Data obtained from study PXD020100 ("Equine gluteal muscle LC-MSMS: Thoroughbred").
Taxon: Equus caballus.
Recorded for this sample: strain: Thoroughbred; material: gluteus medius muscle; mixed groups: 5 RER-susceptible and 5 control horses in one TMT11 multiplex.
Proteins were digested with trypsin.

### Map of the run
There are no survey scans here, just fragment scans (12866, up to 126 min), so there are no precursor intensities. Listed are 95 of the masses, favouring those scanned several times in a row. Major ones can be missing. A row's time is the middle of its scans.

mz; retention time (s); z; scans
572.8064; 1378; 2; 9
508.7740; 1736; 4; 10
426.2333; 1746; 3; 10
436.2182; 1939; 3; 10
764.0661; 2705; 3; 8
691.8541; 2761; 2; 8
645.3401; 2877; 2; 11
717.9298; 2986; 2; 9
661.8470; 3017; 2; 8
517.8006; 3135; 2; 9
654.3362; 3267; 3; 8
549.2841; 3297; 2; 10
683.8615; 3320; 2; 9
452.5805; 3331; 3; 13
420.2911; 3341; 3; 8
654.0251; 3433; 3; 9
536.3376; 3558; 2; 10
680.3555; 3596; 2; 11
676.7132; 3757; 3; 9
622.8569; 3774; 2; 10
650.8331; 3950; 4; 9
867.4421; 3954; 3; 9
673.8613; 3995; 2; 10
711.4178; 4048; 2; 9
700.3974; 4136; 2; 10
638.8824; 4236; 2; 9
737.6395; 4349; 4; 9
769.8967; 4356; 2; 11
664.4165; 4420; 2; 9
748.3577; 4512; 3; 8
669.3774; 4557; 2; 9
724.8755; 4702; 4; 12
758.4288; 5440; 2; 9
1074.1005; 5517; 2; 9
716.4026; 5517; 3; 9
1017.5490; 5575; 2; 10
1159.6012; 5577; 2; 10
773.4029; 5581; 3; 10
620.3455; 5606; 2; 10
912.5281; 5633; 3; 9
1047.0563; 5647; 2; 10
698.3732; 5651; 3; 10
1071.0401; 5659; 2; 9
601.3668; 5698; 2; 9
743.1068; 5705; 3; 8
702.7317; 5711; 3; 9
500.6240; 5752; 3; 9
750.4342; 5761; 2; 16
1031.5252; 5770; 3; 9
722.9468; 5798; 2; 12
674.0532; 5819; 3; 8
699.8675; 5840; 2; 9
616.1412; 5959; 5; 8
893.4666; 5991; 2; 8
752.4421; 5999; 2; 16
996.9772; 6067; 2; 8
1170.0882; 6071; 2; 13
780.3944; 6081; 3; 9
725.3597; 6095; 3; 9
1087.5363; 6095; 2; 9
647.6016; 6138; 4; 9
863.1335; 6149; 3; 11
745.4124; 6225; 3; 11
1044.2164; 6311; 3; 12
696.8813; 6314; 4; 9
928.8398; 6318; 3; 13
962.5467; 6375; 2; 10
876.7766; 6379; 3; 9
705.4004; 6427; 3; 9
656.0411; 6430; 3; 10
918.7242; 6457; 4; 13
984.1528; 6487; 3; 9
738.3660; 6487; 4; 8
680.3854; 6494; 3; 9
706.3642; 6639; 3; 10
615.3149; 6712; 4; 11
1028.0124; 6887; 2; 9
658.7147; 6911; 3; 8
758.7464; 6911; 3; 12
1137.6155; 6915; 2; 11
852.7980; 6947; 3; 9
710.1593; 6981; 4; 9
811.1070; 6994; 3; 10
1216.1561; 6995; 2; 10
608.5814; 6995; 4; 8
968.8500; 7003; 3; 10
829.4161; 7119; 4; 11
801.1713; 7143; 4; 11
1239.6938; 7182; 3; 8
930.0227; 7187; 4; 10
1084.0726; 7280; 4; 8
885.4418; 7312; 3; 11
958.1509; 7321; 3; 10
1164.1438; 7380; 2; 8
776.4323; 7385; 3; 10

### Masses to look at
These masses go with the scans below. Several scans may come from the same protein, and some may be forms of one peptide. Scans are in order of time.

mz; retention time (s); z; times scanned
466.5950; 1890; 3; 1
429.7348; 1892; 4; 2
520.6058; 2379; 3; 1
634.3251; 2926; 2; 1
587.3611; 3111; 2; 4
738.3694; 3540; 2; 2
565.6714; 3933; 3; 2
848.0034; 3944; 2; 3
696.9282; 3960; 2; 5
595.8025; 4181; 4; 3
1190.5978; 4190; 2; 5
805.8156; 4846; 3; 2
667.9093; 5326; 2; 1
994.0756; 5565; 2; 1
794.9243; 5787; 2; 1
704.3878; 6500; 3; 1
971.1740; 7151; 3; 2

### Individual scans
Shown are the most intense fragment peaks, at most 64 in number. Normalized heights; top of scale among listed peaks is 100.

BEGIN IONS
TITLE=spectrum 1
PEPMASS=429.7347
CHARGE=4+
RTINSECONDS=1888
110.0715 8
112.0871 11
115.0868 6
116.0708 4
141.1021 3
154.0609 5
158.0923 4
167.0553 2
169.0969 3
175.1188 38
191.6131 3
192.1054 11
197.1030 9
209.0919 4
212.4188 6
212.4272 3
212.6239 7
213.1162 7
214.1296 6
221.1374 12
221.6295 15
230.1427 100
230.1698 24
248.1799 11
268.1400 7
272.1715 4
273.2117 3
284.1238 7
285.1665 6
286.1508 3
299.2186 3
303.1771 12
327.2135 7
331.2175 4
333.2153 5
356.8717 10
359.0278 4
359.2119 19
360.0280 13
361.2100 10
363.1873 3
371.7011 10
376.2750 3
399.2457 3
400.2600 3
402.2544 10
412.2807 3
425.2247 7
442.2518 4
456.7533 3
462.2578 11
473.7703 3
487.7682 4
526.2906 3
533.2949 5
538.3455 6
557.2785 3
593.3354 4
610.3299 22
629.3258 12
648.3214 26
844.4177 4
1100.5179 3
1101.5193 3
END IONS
Interpreted peaks: 175.1188 [y1 +R], 331.2175 [y2 +R], 230.1427 [y3++ +Q], 192.1054 [y4+++ +D], 371.7011 [y6++ +PA], 356.8717 [y9+++ +GRL], 361.2100 [b1 +(+229.16)-M], 462.2578 [b2 +T], 533.2949 [b3 +A], 648.3214 [b4 +D], 487.7682 [b7++ +GRL], 629.3258 [b10++ +PAD], 158.0923 [y1-NH3], 442.2518 [y3-NH3], 221.6295 [y3-NH3++], 557.2785 [y4-NH3], 363.1873 [y6-NH3++], 526.2906 [y9-NH3++], 844.4177 [b6-NH3], 333.2153 [a1], 141.1021 [PA-CO internal], 169.0969 [PA internal], 214.1296 [GR internal], 284.1238 [PAD internal], 285.1665 [QR internal], 327.2135 [GRL internal], 112.0871 [R-NH3 immonium], 230.1698 [intact tag]
Top hit: (+229.16)-MTADGRLPADQRR
Match confidence: 99%
Runners-up: none found

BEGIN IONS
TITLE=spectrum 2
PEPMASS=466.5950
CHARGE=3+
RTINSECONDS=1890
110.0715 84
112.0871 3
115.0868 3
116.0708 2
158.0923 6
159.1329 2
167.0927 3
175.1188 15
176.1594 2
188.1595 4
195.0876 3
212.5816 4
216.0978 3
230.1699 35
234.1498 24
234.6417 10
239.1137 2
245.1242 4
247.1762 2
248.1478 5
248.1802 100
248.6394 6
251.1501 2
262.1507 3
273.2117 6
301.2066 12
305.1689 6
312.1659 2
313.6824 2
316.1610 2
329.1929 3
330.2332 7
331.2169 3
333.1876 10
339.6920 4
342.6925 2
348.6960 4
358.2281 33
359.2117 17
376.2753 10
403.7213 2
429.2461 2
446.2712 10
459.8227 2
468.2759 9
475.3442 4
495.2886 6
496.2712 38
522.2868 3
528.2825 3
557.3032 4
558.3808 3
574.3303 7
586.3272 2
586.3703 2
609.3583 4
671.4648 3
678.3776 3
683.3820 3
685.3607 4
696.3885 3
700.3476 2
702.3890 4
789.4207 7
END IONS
Interpreted peaks: 175.1188 [y1 +R], 262.1507 [y2 +S], 333.1876 [y3 +A], 446.2712 [y4 +I], 574.3303 [y5 +Q], 702.3890 [y6 +Q], 789.4207 [y7 +S], 359.2117 [b1 +(+229.16)-E], 496.2712 [b2 +H], 248.6394 [b2++], 609.3583 [b3 +L], 696.3885 [b4 +S], 348.6960 [b4++], 158.0923 [y1-NH3], 245.1242 [y2-NH3], 316.1610 [y3-NH3], 429.2461 [y4-NH3], 557.3032 [y5-NH3], 685.3607 [y6-NH3], 342.6925 [y6-H2O++], 678.3776 [b4-H2O], 339.6920 [b4-H2O++], 403.7213 [b5-H2O++], 331.2169 [a1], 468.2759 [a2], 216.0978 [SQ internal], 251.1501 [HL internal], 110.0715 [H immonium], 112.0871 [R-NH3 immonium], 230.1699 [intact tag]
Top hit: (+229.16)-EHLSQQIASR
Match confidence: 99%
Runners-up: none found

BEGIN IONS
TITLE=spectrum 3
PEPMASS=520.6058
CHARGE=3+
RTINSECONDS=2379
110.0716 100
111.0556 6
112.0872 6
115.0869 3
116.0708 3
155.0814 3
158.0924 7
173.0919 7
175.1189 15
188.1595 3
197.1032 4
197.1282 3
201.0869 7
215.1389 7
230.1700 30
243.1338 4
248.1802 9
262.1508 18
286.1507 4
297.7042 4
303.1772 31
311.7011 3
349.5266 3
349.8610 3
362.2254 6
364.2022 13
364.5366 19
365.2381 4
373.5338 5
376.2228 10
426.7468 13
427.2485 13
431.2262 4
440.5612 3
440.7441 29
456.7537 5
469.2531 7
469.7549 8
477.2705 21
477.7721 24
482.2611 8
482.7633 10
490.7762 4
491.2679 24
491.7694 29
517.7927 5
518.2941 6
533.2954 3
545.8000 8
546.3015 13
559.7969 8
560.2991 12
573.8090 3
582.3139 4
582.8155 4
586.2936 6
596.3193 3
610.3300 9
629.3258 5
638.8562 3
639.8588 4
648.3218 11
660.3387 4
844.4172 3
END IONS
Compared with scan 1, the neutral mass is about 156.11 Da lighter. The peaks in common include that scan's b3, b4, b10++ and y1.
Interpreted peaks: 175.1189 [y1 +R], 303.1772 [y2 +Q], 586.2936 [y5 +PAD], 456.7537 [y8++ +GRL], 533.2954 [b3 +(+229.16)-MTA], 648.3218 [b4 +D], 431.2262 [b6++ +GR], 629.3258 [b10++], 158.0924 [y1-NH3], 286.1507 [y2-NH3], 844.4172 [b6-NH3], 112.0872 [R-NH3 immonium], 230.1700 [intact tag]
Top hit: (+229.16)-MTADGRLPADQR
Match confidence: 90%
Runners-up: none found

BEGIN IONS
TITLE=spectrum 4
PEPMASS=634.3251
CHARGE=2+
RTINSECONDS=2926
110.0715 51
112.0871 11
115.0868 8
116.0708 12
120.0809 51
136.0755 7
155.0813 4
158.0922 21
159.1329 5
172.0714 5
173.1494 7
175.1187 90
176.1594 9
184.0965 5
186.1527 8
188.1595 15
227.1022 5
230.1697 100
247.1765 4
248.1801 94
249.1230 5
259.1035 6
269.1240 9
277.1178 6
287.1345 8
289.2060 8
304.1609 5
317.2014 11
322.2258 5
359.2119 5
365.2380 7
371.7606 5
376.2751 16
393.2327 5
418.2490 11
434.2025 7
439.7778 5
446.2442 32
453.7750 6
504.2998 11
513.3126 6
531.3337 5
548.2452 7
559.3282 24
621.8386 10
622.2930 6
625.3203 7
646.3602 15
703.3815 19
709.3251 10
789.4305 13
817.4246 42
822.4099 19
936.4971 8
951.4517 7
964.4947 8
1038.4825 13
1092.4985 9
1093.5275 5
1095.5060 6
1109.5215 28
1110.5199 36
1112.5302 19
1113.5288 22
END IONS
Interpreted peaks: 175.1187 [y1 +R], 304.1609 [y2 +E], 622.2930 [y5 +GNF], 709.3251 [y6 +S], 822.4099 [y7 +L], 951.4517 [y8 +E], 317.2014 [b1 +(+229.16)-S], 446.2442 [b2 +E], 559.3282 [b3 +L], 646.3602 [b4 +S], 703.3815 [b5 +G], 817.4246 [b6 +N], 964.4947 [b7 +F], 1093.5275 [b8 +E], 158.0922 [y1-NH3], 287.1345 [y2-NH3], 434.2025 [y3-NH3], 548.2452 [y4-NH3], 289.2060 [a1], 418.2490 [a2], 531.3337 [a3], 789.4305 [a6], 936.4971 [a7], 625.3203 [parent-H2O++], 172.0714 [GN internal], 249.1230 [FE-CO internal], 259.1035 [SGN internal], 277.1178 [FE internal], 112.0871 [R-NH3 immonium], 120.0809 [F immonium], 230.1697 [intact tag]
Top hit: (+229.16)-SELSGNFER
Match confidence: 99%
Runners-up: none found

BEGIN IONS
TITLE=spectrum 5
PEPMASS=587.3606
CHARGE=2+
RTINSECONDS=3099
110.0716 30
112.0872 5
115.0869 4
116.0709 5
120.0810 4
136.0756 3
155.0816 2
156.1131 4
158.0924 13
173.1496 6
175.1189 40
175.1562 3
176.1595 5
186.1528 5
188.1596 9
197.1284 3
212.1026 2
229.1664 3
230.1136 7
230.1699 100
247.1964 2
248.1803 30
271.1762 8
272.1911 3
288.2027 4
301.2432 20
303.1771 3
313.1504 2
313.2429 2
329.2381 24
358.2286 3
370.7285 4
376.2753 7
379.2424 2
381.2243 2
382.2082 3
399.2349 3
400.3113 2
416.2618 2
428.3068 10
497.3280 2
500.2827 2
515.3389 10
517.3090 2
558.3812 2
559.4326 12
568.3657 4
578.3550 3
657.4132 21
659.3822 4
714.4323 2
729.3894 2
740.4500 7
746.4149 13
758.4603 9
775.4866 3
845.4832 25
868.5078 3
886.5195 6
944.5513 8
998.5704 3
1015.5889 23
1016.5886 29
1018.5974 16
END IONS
Interpreted peaks: 175.1189 [y1 +R], 288.2027 [y2 +L], 416.2618 [y3 +Q], 517.3090 [y4 +T], 659.3822 [y6 +AA], 746.4149 [y7 +S], 845.4832 [y8 +V], 329.2381 [b1 +(+229.16)-V], 428.3068 [b2 +V], 515.3389 [b3 +S], 657.4132 [b5 +AA], 758.4603 [b6 +T], 886.5195 [b7 +Q], 158.0924 [y1-NH3], 271.1762 [y2-NH3], 399.2349 [y3-NH3], 500.2827 [y4-NH3], 729.3894 [y7-NH3], 497.3280 [b3-H2O], 568.3657 [b4-H2O], 740.4500 [b6-H2O], 868.5078 [b7-H2O], 301.2432 [a1], 400.3113 [a2], 578.3550 [parent-H2O++], 212.1026 [TQ-H2O internal], 230.1136 [TQ internal], 112.0872 [R-NH3 immonium], 230.1699 [intact tag]
Top hit: (+229.16)-VVSAATQLR
Match confidence: 99%
Runners-up: none found

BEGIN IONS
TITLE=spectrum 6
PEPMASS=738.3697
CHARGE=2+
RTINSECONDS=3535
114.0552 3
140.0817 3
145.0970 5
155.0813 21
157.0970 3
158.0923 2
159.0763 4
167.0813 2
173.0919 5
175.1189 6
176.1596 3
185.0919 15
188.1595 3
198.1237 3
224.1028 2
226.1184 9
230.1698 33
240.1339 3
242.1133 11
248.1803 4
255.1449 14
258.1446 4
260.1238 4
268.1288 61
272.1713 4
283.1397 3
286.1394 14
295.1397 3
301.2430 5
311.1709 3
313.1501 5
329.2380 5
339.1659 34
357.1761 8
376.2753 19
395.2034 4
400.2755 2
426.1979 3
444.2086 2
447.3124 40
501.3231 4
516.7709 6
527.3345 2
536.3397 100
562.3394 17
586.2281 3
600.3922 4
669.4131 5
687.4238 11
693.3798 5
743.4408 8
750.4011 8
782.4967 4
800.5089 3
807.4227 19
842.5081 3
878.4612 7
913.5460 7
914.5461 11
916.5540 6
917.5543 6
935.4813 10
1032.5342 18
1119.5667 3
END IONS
Interpreted peaks: 376.2753 [y1 +K(+229.16)], 447.3124 [y2 +A], 562.3394 [y3 +D], 693.3798 [y4 +M], 750.4011 [y5 +G], 807.4227 [y6 +G], 878.4612 [y7 +A], 935.4813 [y8 +G], 1032.5342 [y9 +P], 516.7709 [y9++], 1119.5667 [y10 +S], 114.0552 [b1 +(+42.01)-A], 185.0919 [b2 +A], 286.1394 [b3 +T], 357.1761 [b4 +A], 444.2086 [b5 +S], 167.0813 [b2-H2O], 268.1288 [b3-H2O], 339.1659 [b4-H2O], 426.1979 [b5-H2O], 157.0970 [a2], 258.1446 [a3], 145.0970 [AT-CO internal], 155.0813 [PG internal], 159.0763 [AS internal], 173.0919 [AT internal], 224.1028 [SPG-H2O internal], 226.1184 [PGA internal], 242.1133 [SPG internal], 260.1238 [TAS internal], 283.1397 [PGAG internal], 313.1501 [ASPG internal], 230.1698 [intact tag]
Top hit: (+42.01)-AATASPGAGGMDAK(+229.16)
Match confidence: 99%
Runners-up: none found

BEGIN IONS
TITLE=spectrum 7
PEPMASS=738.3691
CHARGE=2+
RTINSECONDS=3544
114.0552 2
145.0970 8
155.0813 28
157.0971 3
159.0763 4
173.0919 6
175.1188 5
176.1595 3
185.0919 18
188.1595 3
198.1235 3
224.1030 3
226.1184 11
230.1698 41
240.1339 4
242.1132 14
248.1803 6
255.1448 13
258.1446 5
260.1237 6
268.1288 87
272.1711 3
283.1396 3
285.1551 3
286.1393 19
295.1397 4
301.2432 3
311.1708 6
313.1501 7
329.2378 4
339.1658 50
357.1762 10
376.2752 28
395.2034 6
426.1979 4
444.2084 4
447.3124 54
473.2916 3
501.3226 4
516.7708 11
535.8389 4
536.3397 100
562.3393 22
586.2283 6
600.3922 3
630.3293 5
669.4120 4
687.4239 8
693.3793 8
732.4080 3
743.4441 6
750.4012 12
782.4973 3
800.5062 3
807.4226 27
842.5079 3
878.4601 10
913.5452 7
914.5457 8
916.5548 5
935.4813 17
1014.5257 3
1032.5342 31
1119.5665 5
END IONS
Same precursor as scan 6 and at about the same time. Recurring here: scan 6's y4, y5, y6, y7, y8, y9, y9++ and y10.
Interpreted peaks: 376.2752 [y1 +K(+229.16)], 447.3124 [y2 +A], 562.3393 [y3 +D], 693.3793 [y4 +M], 750.4012 [y5 +G], 807.4226 [y6 +G], 878.4601 [y7 +A], 935.4813 [y8 +G], 1032.5342 [y9 +P], 516.7708 [y9++], 1119.5665 [y10 +S], 114.0552 [b1 +(+42.01)-A], 185.0919 [b2 +A], 286.1393 [b3 +T], 357.1762 [b4 +A], 444.2084 [b5 +S], 1014.5257 [y9-H2O], 268.1288 [b3-H2O], 339.1658 [b4-H2O], 426.1979 [b5-H2O], 157.0971 [a2], 258.1446 [a3], 145.0970 [AT-CO internal], 155.0813 [PG internal], 159.0763 [AS internal], 173.0919 [AT internal], 224.1030 [SPG-H2O internal], 226.1184 [PGA internal], 242.1132 [SPG internal], 260.1237 [TAS internal], 283.1396 [PGAG internal], 313.1501 [ASPG internal], 230.1698 [intact tag]
Top hit: (+42.01)-AATASPGAGGMDAK(+229.16)
Match confidence: 99%
Runners-up: none found

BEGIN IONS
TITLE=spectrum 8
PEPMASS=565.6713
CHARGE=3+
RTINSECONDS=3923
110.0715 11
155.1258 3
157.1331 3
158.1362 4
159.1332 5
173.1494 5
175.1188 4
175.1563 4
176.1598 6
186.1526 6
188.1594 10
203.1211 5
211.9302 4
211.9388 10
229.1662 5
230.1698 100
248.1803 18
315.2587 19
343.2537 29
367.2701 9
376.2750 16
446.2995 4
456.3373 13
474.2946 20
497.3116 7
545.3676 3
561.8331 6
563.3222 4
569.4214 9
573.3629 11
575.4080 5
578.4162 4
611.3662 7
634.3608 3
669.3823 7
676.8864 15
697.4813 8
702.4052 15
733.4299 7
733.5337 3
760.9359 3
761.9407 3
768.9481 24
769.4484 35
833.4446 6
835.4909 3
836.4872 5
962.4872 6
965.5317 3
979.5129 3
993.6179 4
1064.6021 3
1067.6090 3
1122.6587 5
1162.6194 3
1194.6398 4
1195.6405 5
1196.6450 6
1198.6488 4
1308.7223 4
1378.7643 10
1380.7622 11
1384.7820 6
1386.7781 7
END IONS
Interpreted peaks: 376.2750 [y1 +K(+229.16)], 733.5337 [y2 +K(+229.16)], 367.2701 [y2++], 993.6179 [y4 +ME], 497.3116 [y4++], 1122.6587 [y5 +E], 561.8331 [y5++], 611.3662 [y6++ +V], 676.8864 [y7++ +M], 343.2537 [b1 +(+229.16)-L], 474.2946 [b2 +M], 573.3629 [b3 +V], 702.4052 [b4 +E], 833.4446 [b5 +M], 962.4872 [b6 +E], 315.2587 [a1], 446.2995 [a2], 545.3676 [a3], 230.1698 [intact tag]
Top hit: (+229.16)-LMVEMEK(+229.16)K(+229.16)
Match confidence: 99%
Runners-up: none found

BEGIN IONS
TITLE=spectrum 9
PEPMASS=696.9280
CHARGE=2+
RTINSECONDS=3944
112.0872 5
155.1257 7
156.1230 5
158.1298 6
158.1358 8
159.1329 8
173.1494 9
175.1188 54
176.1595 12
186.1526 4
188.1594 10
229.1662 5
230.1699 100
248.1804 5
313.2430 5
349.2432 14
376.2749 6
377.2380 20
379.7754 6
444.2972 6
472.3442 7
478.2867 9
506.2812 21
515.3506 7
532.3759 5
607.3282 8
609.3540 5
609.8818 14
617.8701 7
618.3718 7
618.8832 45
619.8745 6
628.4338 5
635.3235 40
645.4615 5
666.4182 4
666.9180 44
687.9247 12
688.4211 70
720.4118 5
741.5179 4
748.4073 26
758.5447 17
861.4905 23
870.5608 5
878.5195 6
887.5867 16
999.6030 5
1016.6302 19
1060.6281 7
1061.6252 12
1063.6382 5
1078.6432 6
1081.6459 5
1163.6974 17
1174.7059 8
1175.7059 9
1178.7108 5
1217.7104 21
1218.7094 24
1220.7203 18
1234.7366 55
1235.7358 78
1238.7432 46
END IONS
Interpreted peaks: 175.1188 [y1 +R], 532.3759 [y2 +K(+229.16)], 645.4615 [y3 +L], 758.5447 [y4 +I], 379.7754 [y4++], 887.5867 [y5 +E], 444.2972 [y5++], 1016.6302 [y6 +E], 377.2380 [b1 +(+229.16)-F], 506.2812 [b2 +E], 635.3235 [b3 +E], 748.4073 [b4 +I], 861.4905 [b5 +L], 609.8818 [b6++ +K(+229.16)], 515.3506 [y2-NH3], 628.4338 [y3-NH3], 741.5179 [y4-NH3], 870.5608 [y5-NH3], 999.6030 [y6-NH3], 349.2432 [a1], 478.2867 [a2], 607.3282 [a3], 720.4118 [a4], 687.9247 [parent-H2O++], 688.4211 [parent-NH3++], 112.0872 [R-NH3 immonium], 230.1699 [intact tag]
Top hit: (+229.16)-FEEILK(+229.16)R
Match confidence: 99%
Runners-up: none found

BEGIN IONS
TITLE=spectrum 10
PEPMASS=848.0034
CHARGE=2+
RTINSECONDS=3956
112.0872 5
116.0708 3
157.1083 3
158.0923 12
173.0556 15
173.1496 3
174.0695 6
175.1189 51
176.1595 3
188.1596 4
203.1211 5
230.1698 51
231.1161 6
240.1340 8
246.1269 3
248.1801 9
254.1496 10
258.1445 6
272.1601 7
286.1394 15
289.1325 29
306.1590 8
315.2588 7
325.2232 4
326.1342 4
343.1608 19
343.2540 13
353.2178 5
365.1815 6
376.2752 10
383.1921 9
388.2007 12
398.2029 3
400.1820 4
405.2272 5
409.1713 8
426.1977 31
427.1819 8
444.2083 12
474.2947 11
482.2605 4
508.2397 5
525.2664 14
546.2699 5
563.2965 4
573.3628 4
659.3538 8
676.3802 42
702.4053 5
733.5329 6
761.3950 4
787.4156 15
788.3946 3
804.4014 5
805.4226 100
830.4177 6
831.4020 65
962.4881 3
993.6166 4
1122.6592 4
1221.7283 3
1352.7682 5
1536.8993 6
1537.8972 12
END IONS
Same neutral mass as scan 8, at another charge. The peaks in common include that scan's b2, b3, b4, b6, y1, y2, y4 and y5.
Interpreted peaks: 376.2752 [y1 +K(+229.16)], 733.5329 [y2 +K(+229.16)], 993.6166 [y4 +ME], 1122.6592 [y5 +E], 1221.7283 [y6 +V], 1352.7682 [y7 +M], 343.2540 [b1 +(+229.16)-L], 474.2947 [b2 +M], 573.3628 [b3 +V], 702.4053 [b4 +E], 962.4881 [b6 +ME], 315.2588 [a1], 230.1698 [intact tag]
Top hit: (+229.16)-LMVEMEK(+229.16)K(+229.16)
Match confidence: 90%
Runners-up: none found

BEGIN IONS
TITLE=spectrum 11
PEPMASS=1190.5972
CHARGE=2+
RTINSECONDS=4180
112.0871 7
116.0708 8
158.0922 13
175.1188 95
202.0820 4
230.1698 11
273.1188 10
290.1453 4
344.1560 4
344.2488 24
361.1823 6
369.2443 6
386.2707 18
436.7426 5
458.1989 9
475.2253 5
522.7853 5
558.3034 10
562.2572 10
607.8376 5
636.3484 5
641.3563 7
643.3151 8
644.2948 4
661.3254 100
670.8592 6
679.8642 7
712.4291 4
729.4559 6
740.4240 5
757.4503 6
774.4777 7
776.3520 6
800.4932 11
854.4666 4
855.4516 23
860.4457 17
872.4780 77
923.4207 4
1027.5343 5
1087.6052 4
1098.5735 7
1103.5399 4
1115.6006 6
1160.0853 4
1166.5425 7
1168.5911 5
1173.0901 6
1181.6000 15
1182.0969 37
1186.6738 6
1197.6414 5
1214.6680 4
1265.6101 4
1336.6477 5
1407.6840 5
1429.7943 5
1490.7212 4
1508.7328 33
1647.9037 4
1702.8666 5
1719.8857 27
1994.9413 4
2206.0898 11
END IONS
Interpreted peaks: 175.1188 [y1 +R], 290.1453 [y2 +D], 361.1823 [y3 +A], 475.2253 [y4 +N], 562.2572 [y5 +S], 661.3254 [y6 +V], 776.3520 [y7 +D], 923.4207 [y8 +F], 1166.5425 [y11 +GSV], 1265.6101 [y12 +V], 1336.6477 [y13 +A], 1407.6840 [y14 +A], 1508.7328 [y15 +T], 1994.9413 [y21], 386.2707 [b1 +(+229.16)-R], 757.4503 [b6], 872.4780 [b7 +D], 1115.6006 [b10 +TAA], 1214.6680 [b11 +V], 607.8376 [b11++], 636.3484 [b12++ +G], 679.8642 [b13++ +S], 1719.8857 [b16 +VFD], 860.4457 [b16++], 2206.0898 [b21], 1103.5399 [b21++], 158.0922 [y1-NH3], 273.1188 [y2-NH3], 344.1560 [y3-NH3], 458.1989 [y4-NH3], 643.3151 [y6-H2O], 644.2948 [y6-NH3], 1490.7212 [y15-H2O], 641.3563 [b5-NH3], 740.4240 [b6-NH3], 854.4666 [b7-H2O], 855.4516 [b7-NH3], 1027.5343 [b9-NH3], 1098.5735 [b10-NH3], 1197.6414 [b11-NH3], 670.8592 [b13-H2O++], 1702.8666 [b16-NH3], 729.4559 [a6], 1087.6052 [a10], 1186.6738 [a11], 1181.6000 [parent-H2O++], 1182.0969 [parent-NH3++], 202.0820 [SN internal], 112.0871 [R-NH3 immonium], 230.1698 [intact tag]
Top hit: (+229.16)-RGTGGVDTAAVGSVFDVSNADR
Match confidence: 99%
Runners-up: none found

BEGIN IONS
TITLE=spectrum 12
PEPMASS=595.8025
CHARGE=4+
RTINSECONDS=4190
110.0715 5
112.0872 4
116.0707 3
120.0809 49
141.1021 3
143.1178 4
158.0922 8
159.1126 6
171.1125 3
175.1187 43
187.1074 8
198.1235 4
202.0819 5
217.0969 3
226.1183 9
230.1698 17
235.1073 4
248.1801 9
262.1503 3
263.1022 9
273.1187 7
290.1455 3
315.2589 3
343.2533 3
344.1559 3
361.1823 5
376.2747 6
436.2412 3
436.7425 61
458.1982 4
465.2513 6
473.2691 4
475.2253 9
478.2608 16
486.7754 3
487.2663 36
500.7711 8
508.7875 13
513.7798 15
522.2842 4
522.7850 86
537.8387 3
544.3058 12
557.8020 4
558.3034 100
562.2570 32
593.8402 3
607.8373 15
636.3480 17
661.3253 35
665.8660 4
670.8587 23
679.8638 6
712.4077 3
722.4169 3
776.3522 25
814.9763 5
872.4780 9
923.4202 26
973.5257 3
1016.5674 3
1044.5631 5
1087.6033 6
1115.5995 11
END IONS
The same neutral mass as scan 11, in a different charge state and at about the same time. Recurring here: that scan's y1, y2, y3, y4, y5, y6, y7 and y8.
Interpreted peaks: 175.1187 [y1 +R], 290.1455 [y2 +D], 361.1823 [y3 +A], 475.2253 [y4 +N], 562.2570 [y5 +S], 661.3253 [y6 +V], 776.3522 [y7 +D], 923.4202 [y8 +F], 872.4780 [b7], 436.7425 [b7++], 973.5257 [b8 +T], 487.2663 [b8++], 1044.5631 [b9 +A], 522.7850 [b9++], 1115.5995 [b10 +A], 558.3034 [b10++], 607.8373 [b11++ +V], 636.3480 [b12++ +G], 679.8638 [b13++ +S], 158.0922 [y1-NH3], 273.1187 [y2-NH3], 344.1559 [y3-NH3], 458.1982 [y4-NH3], 478.2608 [b8-H2O++], 513.7798 [b9-H2O++], 670.8587 [b13-H2O++], 1016.5674 [a9], 1087.6033 [a10], 143.1178 [AV-CO internal], 159.1126 [SV-CO internal], 171.1125 [AV internal], 187.1074 [SV internal], 202.0819 [SN internal], 235.1073 [FD-CO internal], 263.1022 [FD internal], 112.0872 [R-NH3 immonium], 120.0809 [F immonium], 230.1698 [intact tag]
Top hit: (+229.16)-RGTGGVDTAAVGSVFDVSNADR
Match confidence: 99%
Runners-up: none found

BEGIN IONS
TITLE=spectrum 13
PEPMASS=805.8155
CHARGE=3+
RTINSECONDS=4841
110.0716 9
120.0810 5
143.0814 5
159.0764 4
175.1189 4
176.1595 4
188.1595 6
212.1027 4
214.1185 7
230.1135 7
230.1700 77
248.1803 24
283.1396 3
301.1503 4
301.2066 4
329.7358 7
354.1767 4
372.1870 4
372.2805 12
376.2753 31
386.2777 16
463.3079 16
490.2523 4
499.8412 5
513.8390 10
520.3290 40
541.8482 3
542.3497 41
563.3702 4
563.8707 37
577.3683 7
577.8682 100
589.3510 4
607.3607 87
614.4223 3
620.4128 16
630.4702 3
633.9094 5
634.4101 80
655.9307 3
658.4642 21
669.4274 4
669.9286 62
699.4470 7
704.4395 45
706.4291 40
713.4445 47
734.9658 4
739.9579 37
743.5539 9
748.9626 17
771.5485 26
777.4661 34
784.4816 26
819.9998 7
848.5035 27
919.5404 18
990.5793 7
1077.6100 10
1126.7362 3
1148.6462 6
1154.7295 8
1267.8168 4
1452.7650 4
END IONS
Interpreted peaks: 376.2753 [y1 +K(+229.16)], 463.3079 [y2 +S], 520.3290 [y3 +G], 607.3607 [y4 +S], 706.4291 [y5 +V], 777.4661 [y6 +A], 848.5035 [y7 +A], 919.5404 [y8 +A], 990.5793 [y9 +A], 1077.6100 [y10 +S], 1148.6462 [y11 +A], 301.2066 [b1 +(+229.16)-A], 658.4642 [b2 +K(+229.16)], 329.7358 [b2++], 771.5485 [b3 +I], 386.2777 [b3++], 513.8390 [b6++ +PGT], 542.3497 [b7++ +G], 1154.7295 [b8 +A], 577.8682 [b8++], 1267.8168 [b9 +L], 634.4101 [b9++], 669.9286 [b10++ +A], 713.4445 [b11++ +S], 748.9626 [b12++ +A], 784.4816 [b13++ +A], 819.9998 [b14++ +A], 589.3510 [y4-H2O], 704.4395 [b11-H2O++], 739.9579 [b12-H2O++], 630.4702 [a2], 743.5539 [a3], 1126.7362 [a8], 143.0814 [AA internal], 159.0764 [GT internal], 212.1027 [TGA-H2O internal], 214.1185 [AAA internal], 230.1135 [TGA internal], 301.1503 [ASAA internal], 230.1700 [intact tag]
Top hit: (+229.16)-AK(+229.16)IPGTGALASAAAAVSGSK(+229.16)
Match confidence: 99%
Runners-up: none found

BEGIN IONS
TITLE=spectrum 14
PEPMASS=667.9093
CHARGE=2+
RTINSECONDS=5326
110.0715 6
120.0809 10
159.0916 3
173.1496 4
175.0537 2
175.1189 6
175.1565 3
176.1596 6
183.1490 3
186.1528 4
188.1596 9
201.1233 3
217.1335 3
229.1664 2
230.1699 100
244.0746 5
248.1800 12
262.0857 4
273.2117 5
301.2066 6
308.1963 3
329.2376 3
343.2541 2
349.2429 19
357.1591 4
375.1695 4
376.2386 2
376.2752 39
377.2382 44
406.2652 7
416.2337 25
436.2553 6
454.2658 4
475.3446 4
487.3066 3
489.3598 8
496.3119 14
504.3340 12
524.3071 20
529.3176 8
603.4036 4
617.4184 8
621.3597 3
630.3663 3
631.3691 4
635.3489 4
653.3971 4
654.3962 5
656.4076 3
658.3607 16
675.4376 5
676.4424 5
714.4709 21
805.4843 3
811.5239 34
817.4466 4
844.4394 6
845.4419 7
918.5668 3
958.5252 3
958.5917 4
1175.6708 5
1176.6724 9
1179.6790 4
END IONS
Interpreted peaks: 376.2752 [y1 +K(+229.16)], 504.3340 [y2 +Q], 617.4184 [y3 +L], 714.4709 [y4 +P], 811.5239 [y5 +P], 406.2652 [y5++], 958.5917 [y6 +F], 377.2382 [b1 +(+229.16)-F], 524.3071 [b2 +F], 621.3597 [b3 +P], 487.3066 [y2-NH3], 349.2429 [a1], 496.3119 [a2], 308.1963 [PPL internal], 436.2553 [PPLQ internal], 120.0809 [F immonium], 230.1699 [intact tag]
Top hit: (+229.16)-FFPPLQK(+229.16)
Match confidence: 99%
Runners-up: none found

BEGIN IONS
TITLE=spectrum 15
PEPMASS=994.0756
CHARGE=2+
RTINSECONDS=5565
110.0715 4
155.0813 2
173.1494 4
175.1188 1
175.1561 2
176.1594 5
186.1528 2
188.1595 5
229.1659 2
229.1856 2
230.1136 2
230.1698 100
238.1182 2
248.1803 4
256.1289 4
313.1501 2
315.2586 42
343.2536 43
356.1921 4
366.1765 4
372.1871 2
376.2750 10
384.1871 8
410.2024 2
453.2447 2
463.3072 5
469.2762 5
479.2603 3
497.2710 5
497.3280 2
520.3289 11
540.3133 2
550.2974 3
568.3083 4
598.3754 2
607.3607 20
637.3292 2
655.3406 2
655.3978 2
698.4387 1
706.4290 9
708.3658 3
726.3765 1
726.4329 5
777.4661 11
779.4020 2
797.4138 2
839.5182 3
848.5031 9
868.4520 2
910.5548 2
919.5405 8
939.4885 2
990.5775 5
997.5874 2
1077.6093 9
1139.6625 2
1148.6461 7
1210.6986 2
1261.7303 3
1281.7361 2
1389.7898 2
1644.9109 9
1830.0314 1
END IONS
Relative to scan 13, the neutral mass is about 428.29 Da lighter. Shared peaks include scan 13's y4, y5, y6, y7, y8, y9, y10 and y11. Shifted by that mass: that scan's b3 to 343.2536 (b1 here), b8 to 726.4329 (b6 here), b9 to 839.5182 (b7 here).
Interpreted peaks: 376.2750 [y1 +K(+229.16)], 463.3072 [y2 +S], 520.3289 [y3 +G], 607.3607 [y4 +S], 706.4290 [y5 +V], 777.4661 [y6 +A], 848.5031 [y7 +A], 919.5405 [y8 +A], 990.5775 [y9 +A], 1077.6093 [y10 +S], 1148.6461 [y11 +A], 1261.7303 [y12 +L], 1389.7898 [y14 +GA], 1644.9109 [y17 +PGT], 343.2536 [b1 +(+229.16)-I], 497.3280 [b3 +PG], 598.3754 [b4 +T], 655.3978 [b5 +G], 726.4329 [b6 +A], 839.5182 [b7 +L], 910.5548 [b8 +A], 997.5874 [b9 +S], 1139.6625 [b11 +AA], 1210.6986 [b12 +A], 1281.7361 [b13 +A], 315.2586 [a1], 698.4387 [a6], 155.0813 [PG internal], 230.1136 [TGA internal], 238.1182 [PGT-H2O internal], 256.1289 [PGT internal], 313.1501 [PGTG internal], 384.1871 [PGTGA internal], 497.2710 [PGTGAL internal], 230.1698 [intact tag]
Top hit: (+229.16)-IPGTGALASAAAAVSGSK(+229.16)
Match confidence: 99%
Runners-up: none found

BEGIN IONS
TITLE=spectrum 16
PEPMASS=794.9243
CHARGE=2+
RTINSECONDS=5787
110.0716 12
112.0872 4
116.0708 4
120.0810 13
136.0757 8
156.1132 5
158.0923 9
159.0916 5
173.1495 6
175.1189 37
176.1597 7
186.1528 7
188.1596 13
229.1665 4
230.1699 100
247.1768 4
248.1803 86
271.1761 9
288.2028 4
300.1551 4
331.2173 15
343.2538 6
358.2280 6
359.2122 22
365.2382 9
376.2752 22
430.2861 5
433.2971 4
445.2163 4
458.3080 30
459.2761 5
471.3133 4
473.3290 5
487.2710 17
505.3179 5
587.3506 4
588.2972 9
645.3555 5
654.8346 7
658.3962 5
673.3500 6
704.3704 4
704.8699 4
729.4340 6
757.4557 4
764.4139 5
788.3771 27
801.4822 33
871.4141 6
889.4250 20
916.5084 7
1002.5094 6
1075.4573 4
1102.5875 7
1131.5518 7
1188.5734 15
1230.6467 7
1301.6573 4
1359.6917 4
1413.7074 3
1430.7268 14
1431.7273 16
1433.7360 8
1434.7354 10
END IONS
Interpreted peaks: 175.1189 [y1 +R], 288.2028 [y2 +I], 458.3080 [y4 +GL], 587.3506 [y5 +E], 801.4822 [y7 +TI], 916.5084 [y8 +D], 1102.5875 [y9 +W], 1230.6467 [y10 +Q], 359.2122 [b1 +(+229.16)-E], 487.2710 [b2 +Q], 673.3500 [b3 +W], 788.3771 [b4 +D], 889.4250 [b5 +T], 1002.5094 [b6 +I], 1131.5518 [b7 +E], 1188.5734 [b8 +G], 1301.6573 [b9 +L], 158.0923 [y1-NH3], 271.1761 [y2-NH3], 871.4141 [b5-H2O], 331.2173 [a1], 459.2761 [a2], 645.3555 [a3], 300.1551 [IEG internal], 112.0872 [R-NH3 immonium], 159.0916 [W immonium], 230.1699 [intact tag]
Top hit: (+229.16)-EQWDTIEGLIR
Match confidence: 99%
Runners-up: none found

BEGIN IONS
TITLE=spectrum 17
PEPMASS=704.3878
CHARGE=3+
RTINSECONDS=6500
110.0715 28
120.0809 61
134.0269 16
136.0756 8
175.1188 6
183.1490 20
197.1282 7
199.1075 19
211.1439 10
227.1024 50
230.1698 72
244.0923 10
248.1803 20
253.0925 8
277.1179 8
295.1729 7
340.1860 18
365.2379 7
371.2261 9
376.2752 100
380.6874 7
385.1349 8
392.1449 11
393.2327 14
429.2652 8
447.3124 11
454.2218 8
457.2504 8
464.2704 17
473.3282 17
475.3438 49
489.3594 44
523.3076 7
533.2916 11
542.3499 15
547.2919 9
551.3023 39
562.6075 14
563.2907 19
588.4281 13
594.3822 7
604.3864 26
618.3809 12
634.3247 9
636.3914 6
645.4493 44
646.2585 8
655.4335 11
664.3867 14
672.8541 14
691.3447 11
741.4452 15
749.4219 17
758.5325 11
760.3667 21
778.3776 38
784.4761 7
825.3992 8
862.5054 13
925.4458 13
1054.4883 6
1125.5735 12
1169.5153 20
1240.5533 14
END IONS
Interpreted peaks: 376.2752 [y1 +K(+229.16)], 475.3438 [y2 +V], 588.4281 [y3 +I], 645.4493 [y4 +G], 758.5325 [y5 +L], 547.2919 [b3 +(+229.16)-SET], 634.3247 [b4 +S], 691.3447 [b5 +G], 778.3776 [b6 +S], 925.4458 [b7 +F], 1054.4883 [b8 +E], 1169.5153 [b9 +D], 1240.5533 [b10 +A], 760.3667 [b6-H2O], 392.1449 [FED internal], 120.0809 [F immonium], 230.1698 [intact tag]
Top hit: (+229.16)-SETSGSFEDALLGIVK(+229.16)
Match confidence: 99%
Runners-up: none found

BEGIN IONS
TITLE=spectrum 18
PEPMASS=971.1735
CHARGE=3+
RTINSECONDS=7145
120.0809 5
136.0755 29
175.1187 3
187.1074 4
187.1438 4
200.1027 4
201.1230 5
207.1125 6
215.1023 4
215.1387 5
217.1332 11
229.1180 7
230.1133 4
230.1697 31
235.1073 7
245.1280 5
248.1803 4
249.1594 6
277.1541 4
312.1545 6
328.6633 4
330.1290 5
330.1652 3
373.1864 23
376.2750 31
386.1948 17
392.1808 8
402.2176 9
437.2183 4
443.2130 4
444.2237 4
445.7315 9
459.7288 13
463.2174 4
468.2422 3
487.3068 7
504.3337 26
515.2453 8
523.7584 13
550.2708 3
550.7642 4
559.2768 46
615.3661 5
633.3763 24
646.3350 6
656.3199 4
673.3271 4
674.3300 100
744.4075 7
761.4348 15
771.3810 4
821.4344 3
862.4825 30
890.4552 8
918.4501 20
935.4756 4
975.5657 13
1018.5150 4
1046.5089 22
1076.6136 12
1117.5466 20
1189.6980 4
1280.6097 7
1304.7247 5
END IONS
Interpreted peaks: 376.2750 [y1 +K(+229.16)], 504.3337 [y2 +Q], 633.3763 [y3 +E], 761.4348 [y4 +Q], 862.4825 [y5 +T], 975.5657 [y6 +L], 1076.6136 [y7 +T], 1189.6980 [y8 +L], 1304.7247 [y9 +D], 402.2176 [b2 +(+229.16)-GD], 674.3300 [b5 +GTN], 771.3810 [b6 +P], 918.4501 [b7 +F], 1046.5089 [b8 +Q], 1117.5466 [b9 +A], 1280.6097 [b10 +Y], 487.3068 [y2-NH3], 615.3661 [y3-H2O], 744.4075 [y4-NH3], 656.3199 [b5-H2O], 646.3350 [a5], 890.4552 [a7], 1018.5150 [a8], 187.1074 [DV-CO internal], 187.1438 [LT-CO internal], 200.1027 [QA internal], 201.1230 [LD-CO internal], 207.1125 [AY-CO internal], 215.1023 [DV internal], 215.1387 [LT internal], 217.1332 [PF-CO internal], 229.1180 [LD internal], 230.1133 [TQ internal], 235.1073 [AY internal], 245.1280 [PF internal], 249.1594 [YL-CO internal], 277.1541 [YL internal], 312.1545 [DLT-H2O internal], 330.1290 [DVD internal], 330.1652 [DLT internal], 373.1864 [PFQ internal], 392.1808 [YLD internal], 443.2130 [LDVD internal], 444.2237 [PFQA internal], 463.2174 [AYLD internal], 120.0809 [F immonium], 136.0755 [Y immonium], 230.1697 [intact tag]
Top hit: (+229.16)-GDGTNPFQAYLDVDLTLTQEQK(+229.16)
Match confidence: 99%
Runners-up: none found

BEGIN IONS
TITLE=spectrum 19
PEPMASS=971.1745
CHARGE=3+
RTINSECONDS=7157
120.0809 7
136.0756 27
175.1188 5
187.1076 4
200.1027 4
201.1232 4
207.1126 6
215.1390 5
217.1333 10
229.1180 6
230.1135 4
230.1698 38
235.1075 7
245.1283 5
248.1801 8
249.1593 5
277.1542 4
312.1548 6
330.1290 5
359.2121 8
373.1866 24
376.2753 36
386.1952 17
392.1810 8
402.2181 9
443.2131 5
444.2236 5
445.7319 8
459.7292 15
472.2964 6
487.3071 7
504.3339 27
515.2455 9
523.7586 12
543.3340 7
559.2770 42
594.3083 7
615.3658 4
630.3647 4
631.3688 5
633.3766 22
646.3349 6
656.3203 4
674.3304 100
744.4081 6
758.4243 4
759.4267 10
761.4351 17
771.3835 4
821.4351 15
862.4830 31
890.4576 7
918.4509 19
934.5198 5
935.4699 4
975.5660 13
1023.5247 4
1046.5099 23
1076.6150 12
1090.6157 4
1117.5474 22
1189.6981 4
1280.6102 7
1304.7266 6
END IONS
The same precursor as scan 18 and at about the same time. The peaks in common include that scan's y2, y3, y4, y5, y6, y7, y8 and y9.
Interpreted peaks: 376.2753 [y1 +K(+229.16)], 504.3339 [y2 +Q], 633.3766 [y3 +E], 761.4351 [y4 +Q], 862.4830 [y5 +T], 975.5660 [y6 +L], 1076.6150 [y7 +T], 1189.6981 [y8 +L], 1304.7266 [y9 +D], 402.2181 [b2 +(+229.16)-GD], 674.3304 [b5 +GTN], 771.3835 [b6 +P], 918.4509 [b7 +F], 1046.5099 [b8 +Q], 1117.5474 [b9 +A], 1280.6102 [b10 +Y], 487.3071 [y2-NH3], 615.3658 [y3-H2O], 744.4081 [y4-NH3], 656.3203 [b5-H2O], 646.3349 [a5], 890.4576 [a7], 200.1027 [QA internal], 201.1232 [LD-CO internal], 207.1126 [AY-CO internal], 215.1390 [LT internal], 217.1333 [PF-CO internal], 229.1180 [LD internal], 230.1135 [TQ internal], 235.1075 [AY internal], 245.1283 [PF internal], 249.1593 [YL-CO internal], 277.1542 [YL internal], 330.1290 [DVD internal], 373.1866 [PFQ internal], 392.1810 [YLD internal], 443.2131 [LDVD internal], 444.2236 [PFQA internal], 120.0809 [F immonium], 136.0756 [Y immonium], 230.1698 [intact tag]
Top hit: (+229.16)-GDGTNPFQAYLDVDLTLTQEQK(+229.16)
Match confidence: 99%
Runners-up: none found

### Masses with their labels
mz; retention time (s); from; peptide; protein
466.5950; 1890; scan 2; (+229.16)-EHLSQQIASR; RTN2
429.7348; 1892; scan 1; (+229.16)-MTADGRLPADQRR; SLC25A11
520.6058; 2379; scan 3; (+229.16)-MTADGRLPADQR; SLC25A11
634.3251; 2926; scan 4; (+229.16)-SELSGNFER; ANXA4
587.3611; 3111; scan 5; (+229.16)-VVSAATQLR; RTN2
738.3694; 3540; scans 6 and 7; (+42.01)-AATASPGAGGMDAK(+229.16); SLC25A11
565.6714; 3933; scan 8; (+229.16)-LMVEMEK(+229.16)K(+229.16); CKM
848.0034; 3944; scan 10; (+229.16)-LMVEMEK(+229.16)K(+229.16); CKM
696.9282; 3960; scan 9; (+229.16)-FEEILK(+229.16)R; CKM
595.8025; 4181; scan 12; (+229.16)-RGTGGVDTAAVGSVFDVSNADR; CKM
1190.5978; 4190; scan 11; (+229.16)-RGTGGVDTAAVGSVFDVSNADR; CKM
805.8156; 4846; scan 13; (+229.16)-AK(+229.16)IPGTGALASAAAAVSGSK(+229.16); RTN2
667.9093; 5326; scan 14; (+229.16)-FFPPLQK(+229.16); DECR1
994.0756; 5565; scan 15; (+229.16)-IPGTGALASAAAAVSGSK(+229.16); RTN2
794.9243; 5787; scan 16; (+229.16)-EQWDTIEGLIR; DECR1
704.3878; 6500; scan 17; (+229.16)-SETSGSFEDALLGIVK(+229.16); ANXA4
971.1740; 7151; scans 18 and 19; (+229.16)-GDGTNPFQAYLDVDLTLTQEQK(+229.16); RTN2

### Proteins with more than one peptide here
- Scans 1, 3, 6 and 7: 3 peptides of Mitochondrial 2-oxoglutarate/malate carrier protein (SLC25A11, A0A9L0RV89). These scans cover residues 2-15 and 147-159 of its 349 residues.
- Scans 2, 5, 13, 15, 18 and 19: 5 peptides of Reticulon (RTN2, F6UMT3). These scans cover residues 404-444 and 519-538 of its 542 residues.
- Scans 4 and 17: 2 peptides of Annexin (ANXA4, F6S9R7). These scans cover residues 72-80 and 228-243 of its 321 residues.
- Scans 8, 9, 10, 11 and 12: 3 peptides of Creatine kinase M-type (CKM, F7BR99). These scans cover residues 308-314, 320-341 and 359-366 of its 381 residues.
- Scans 14 and 16: 2 peptides of 2,4-dienoyl-CoA reductase [(3E)-enoyl-CoA-producing], mitochondrial (DECR1, F6YPT0). These scans cover residues 39-45 and 316-326 of its 331 residues.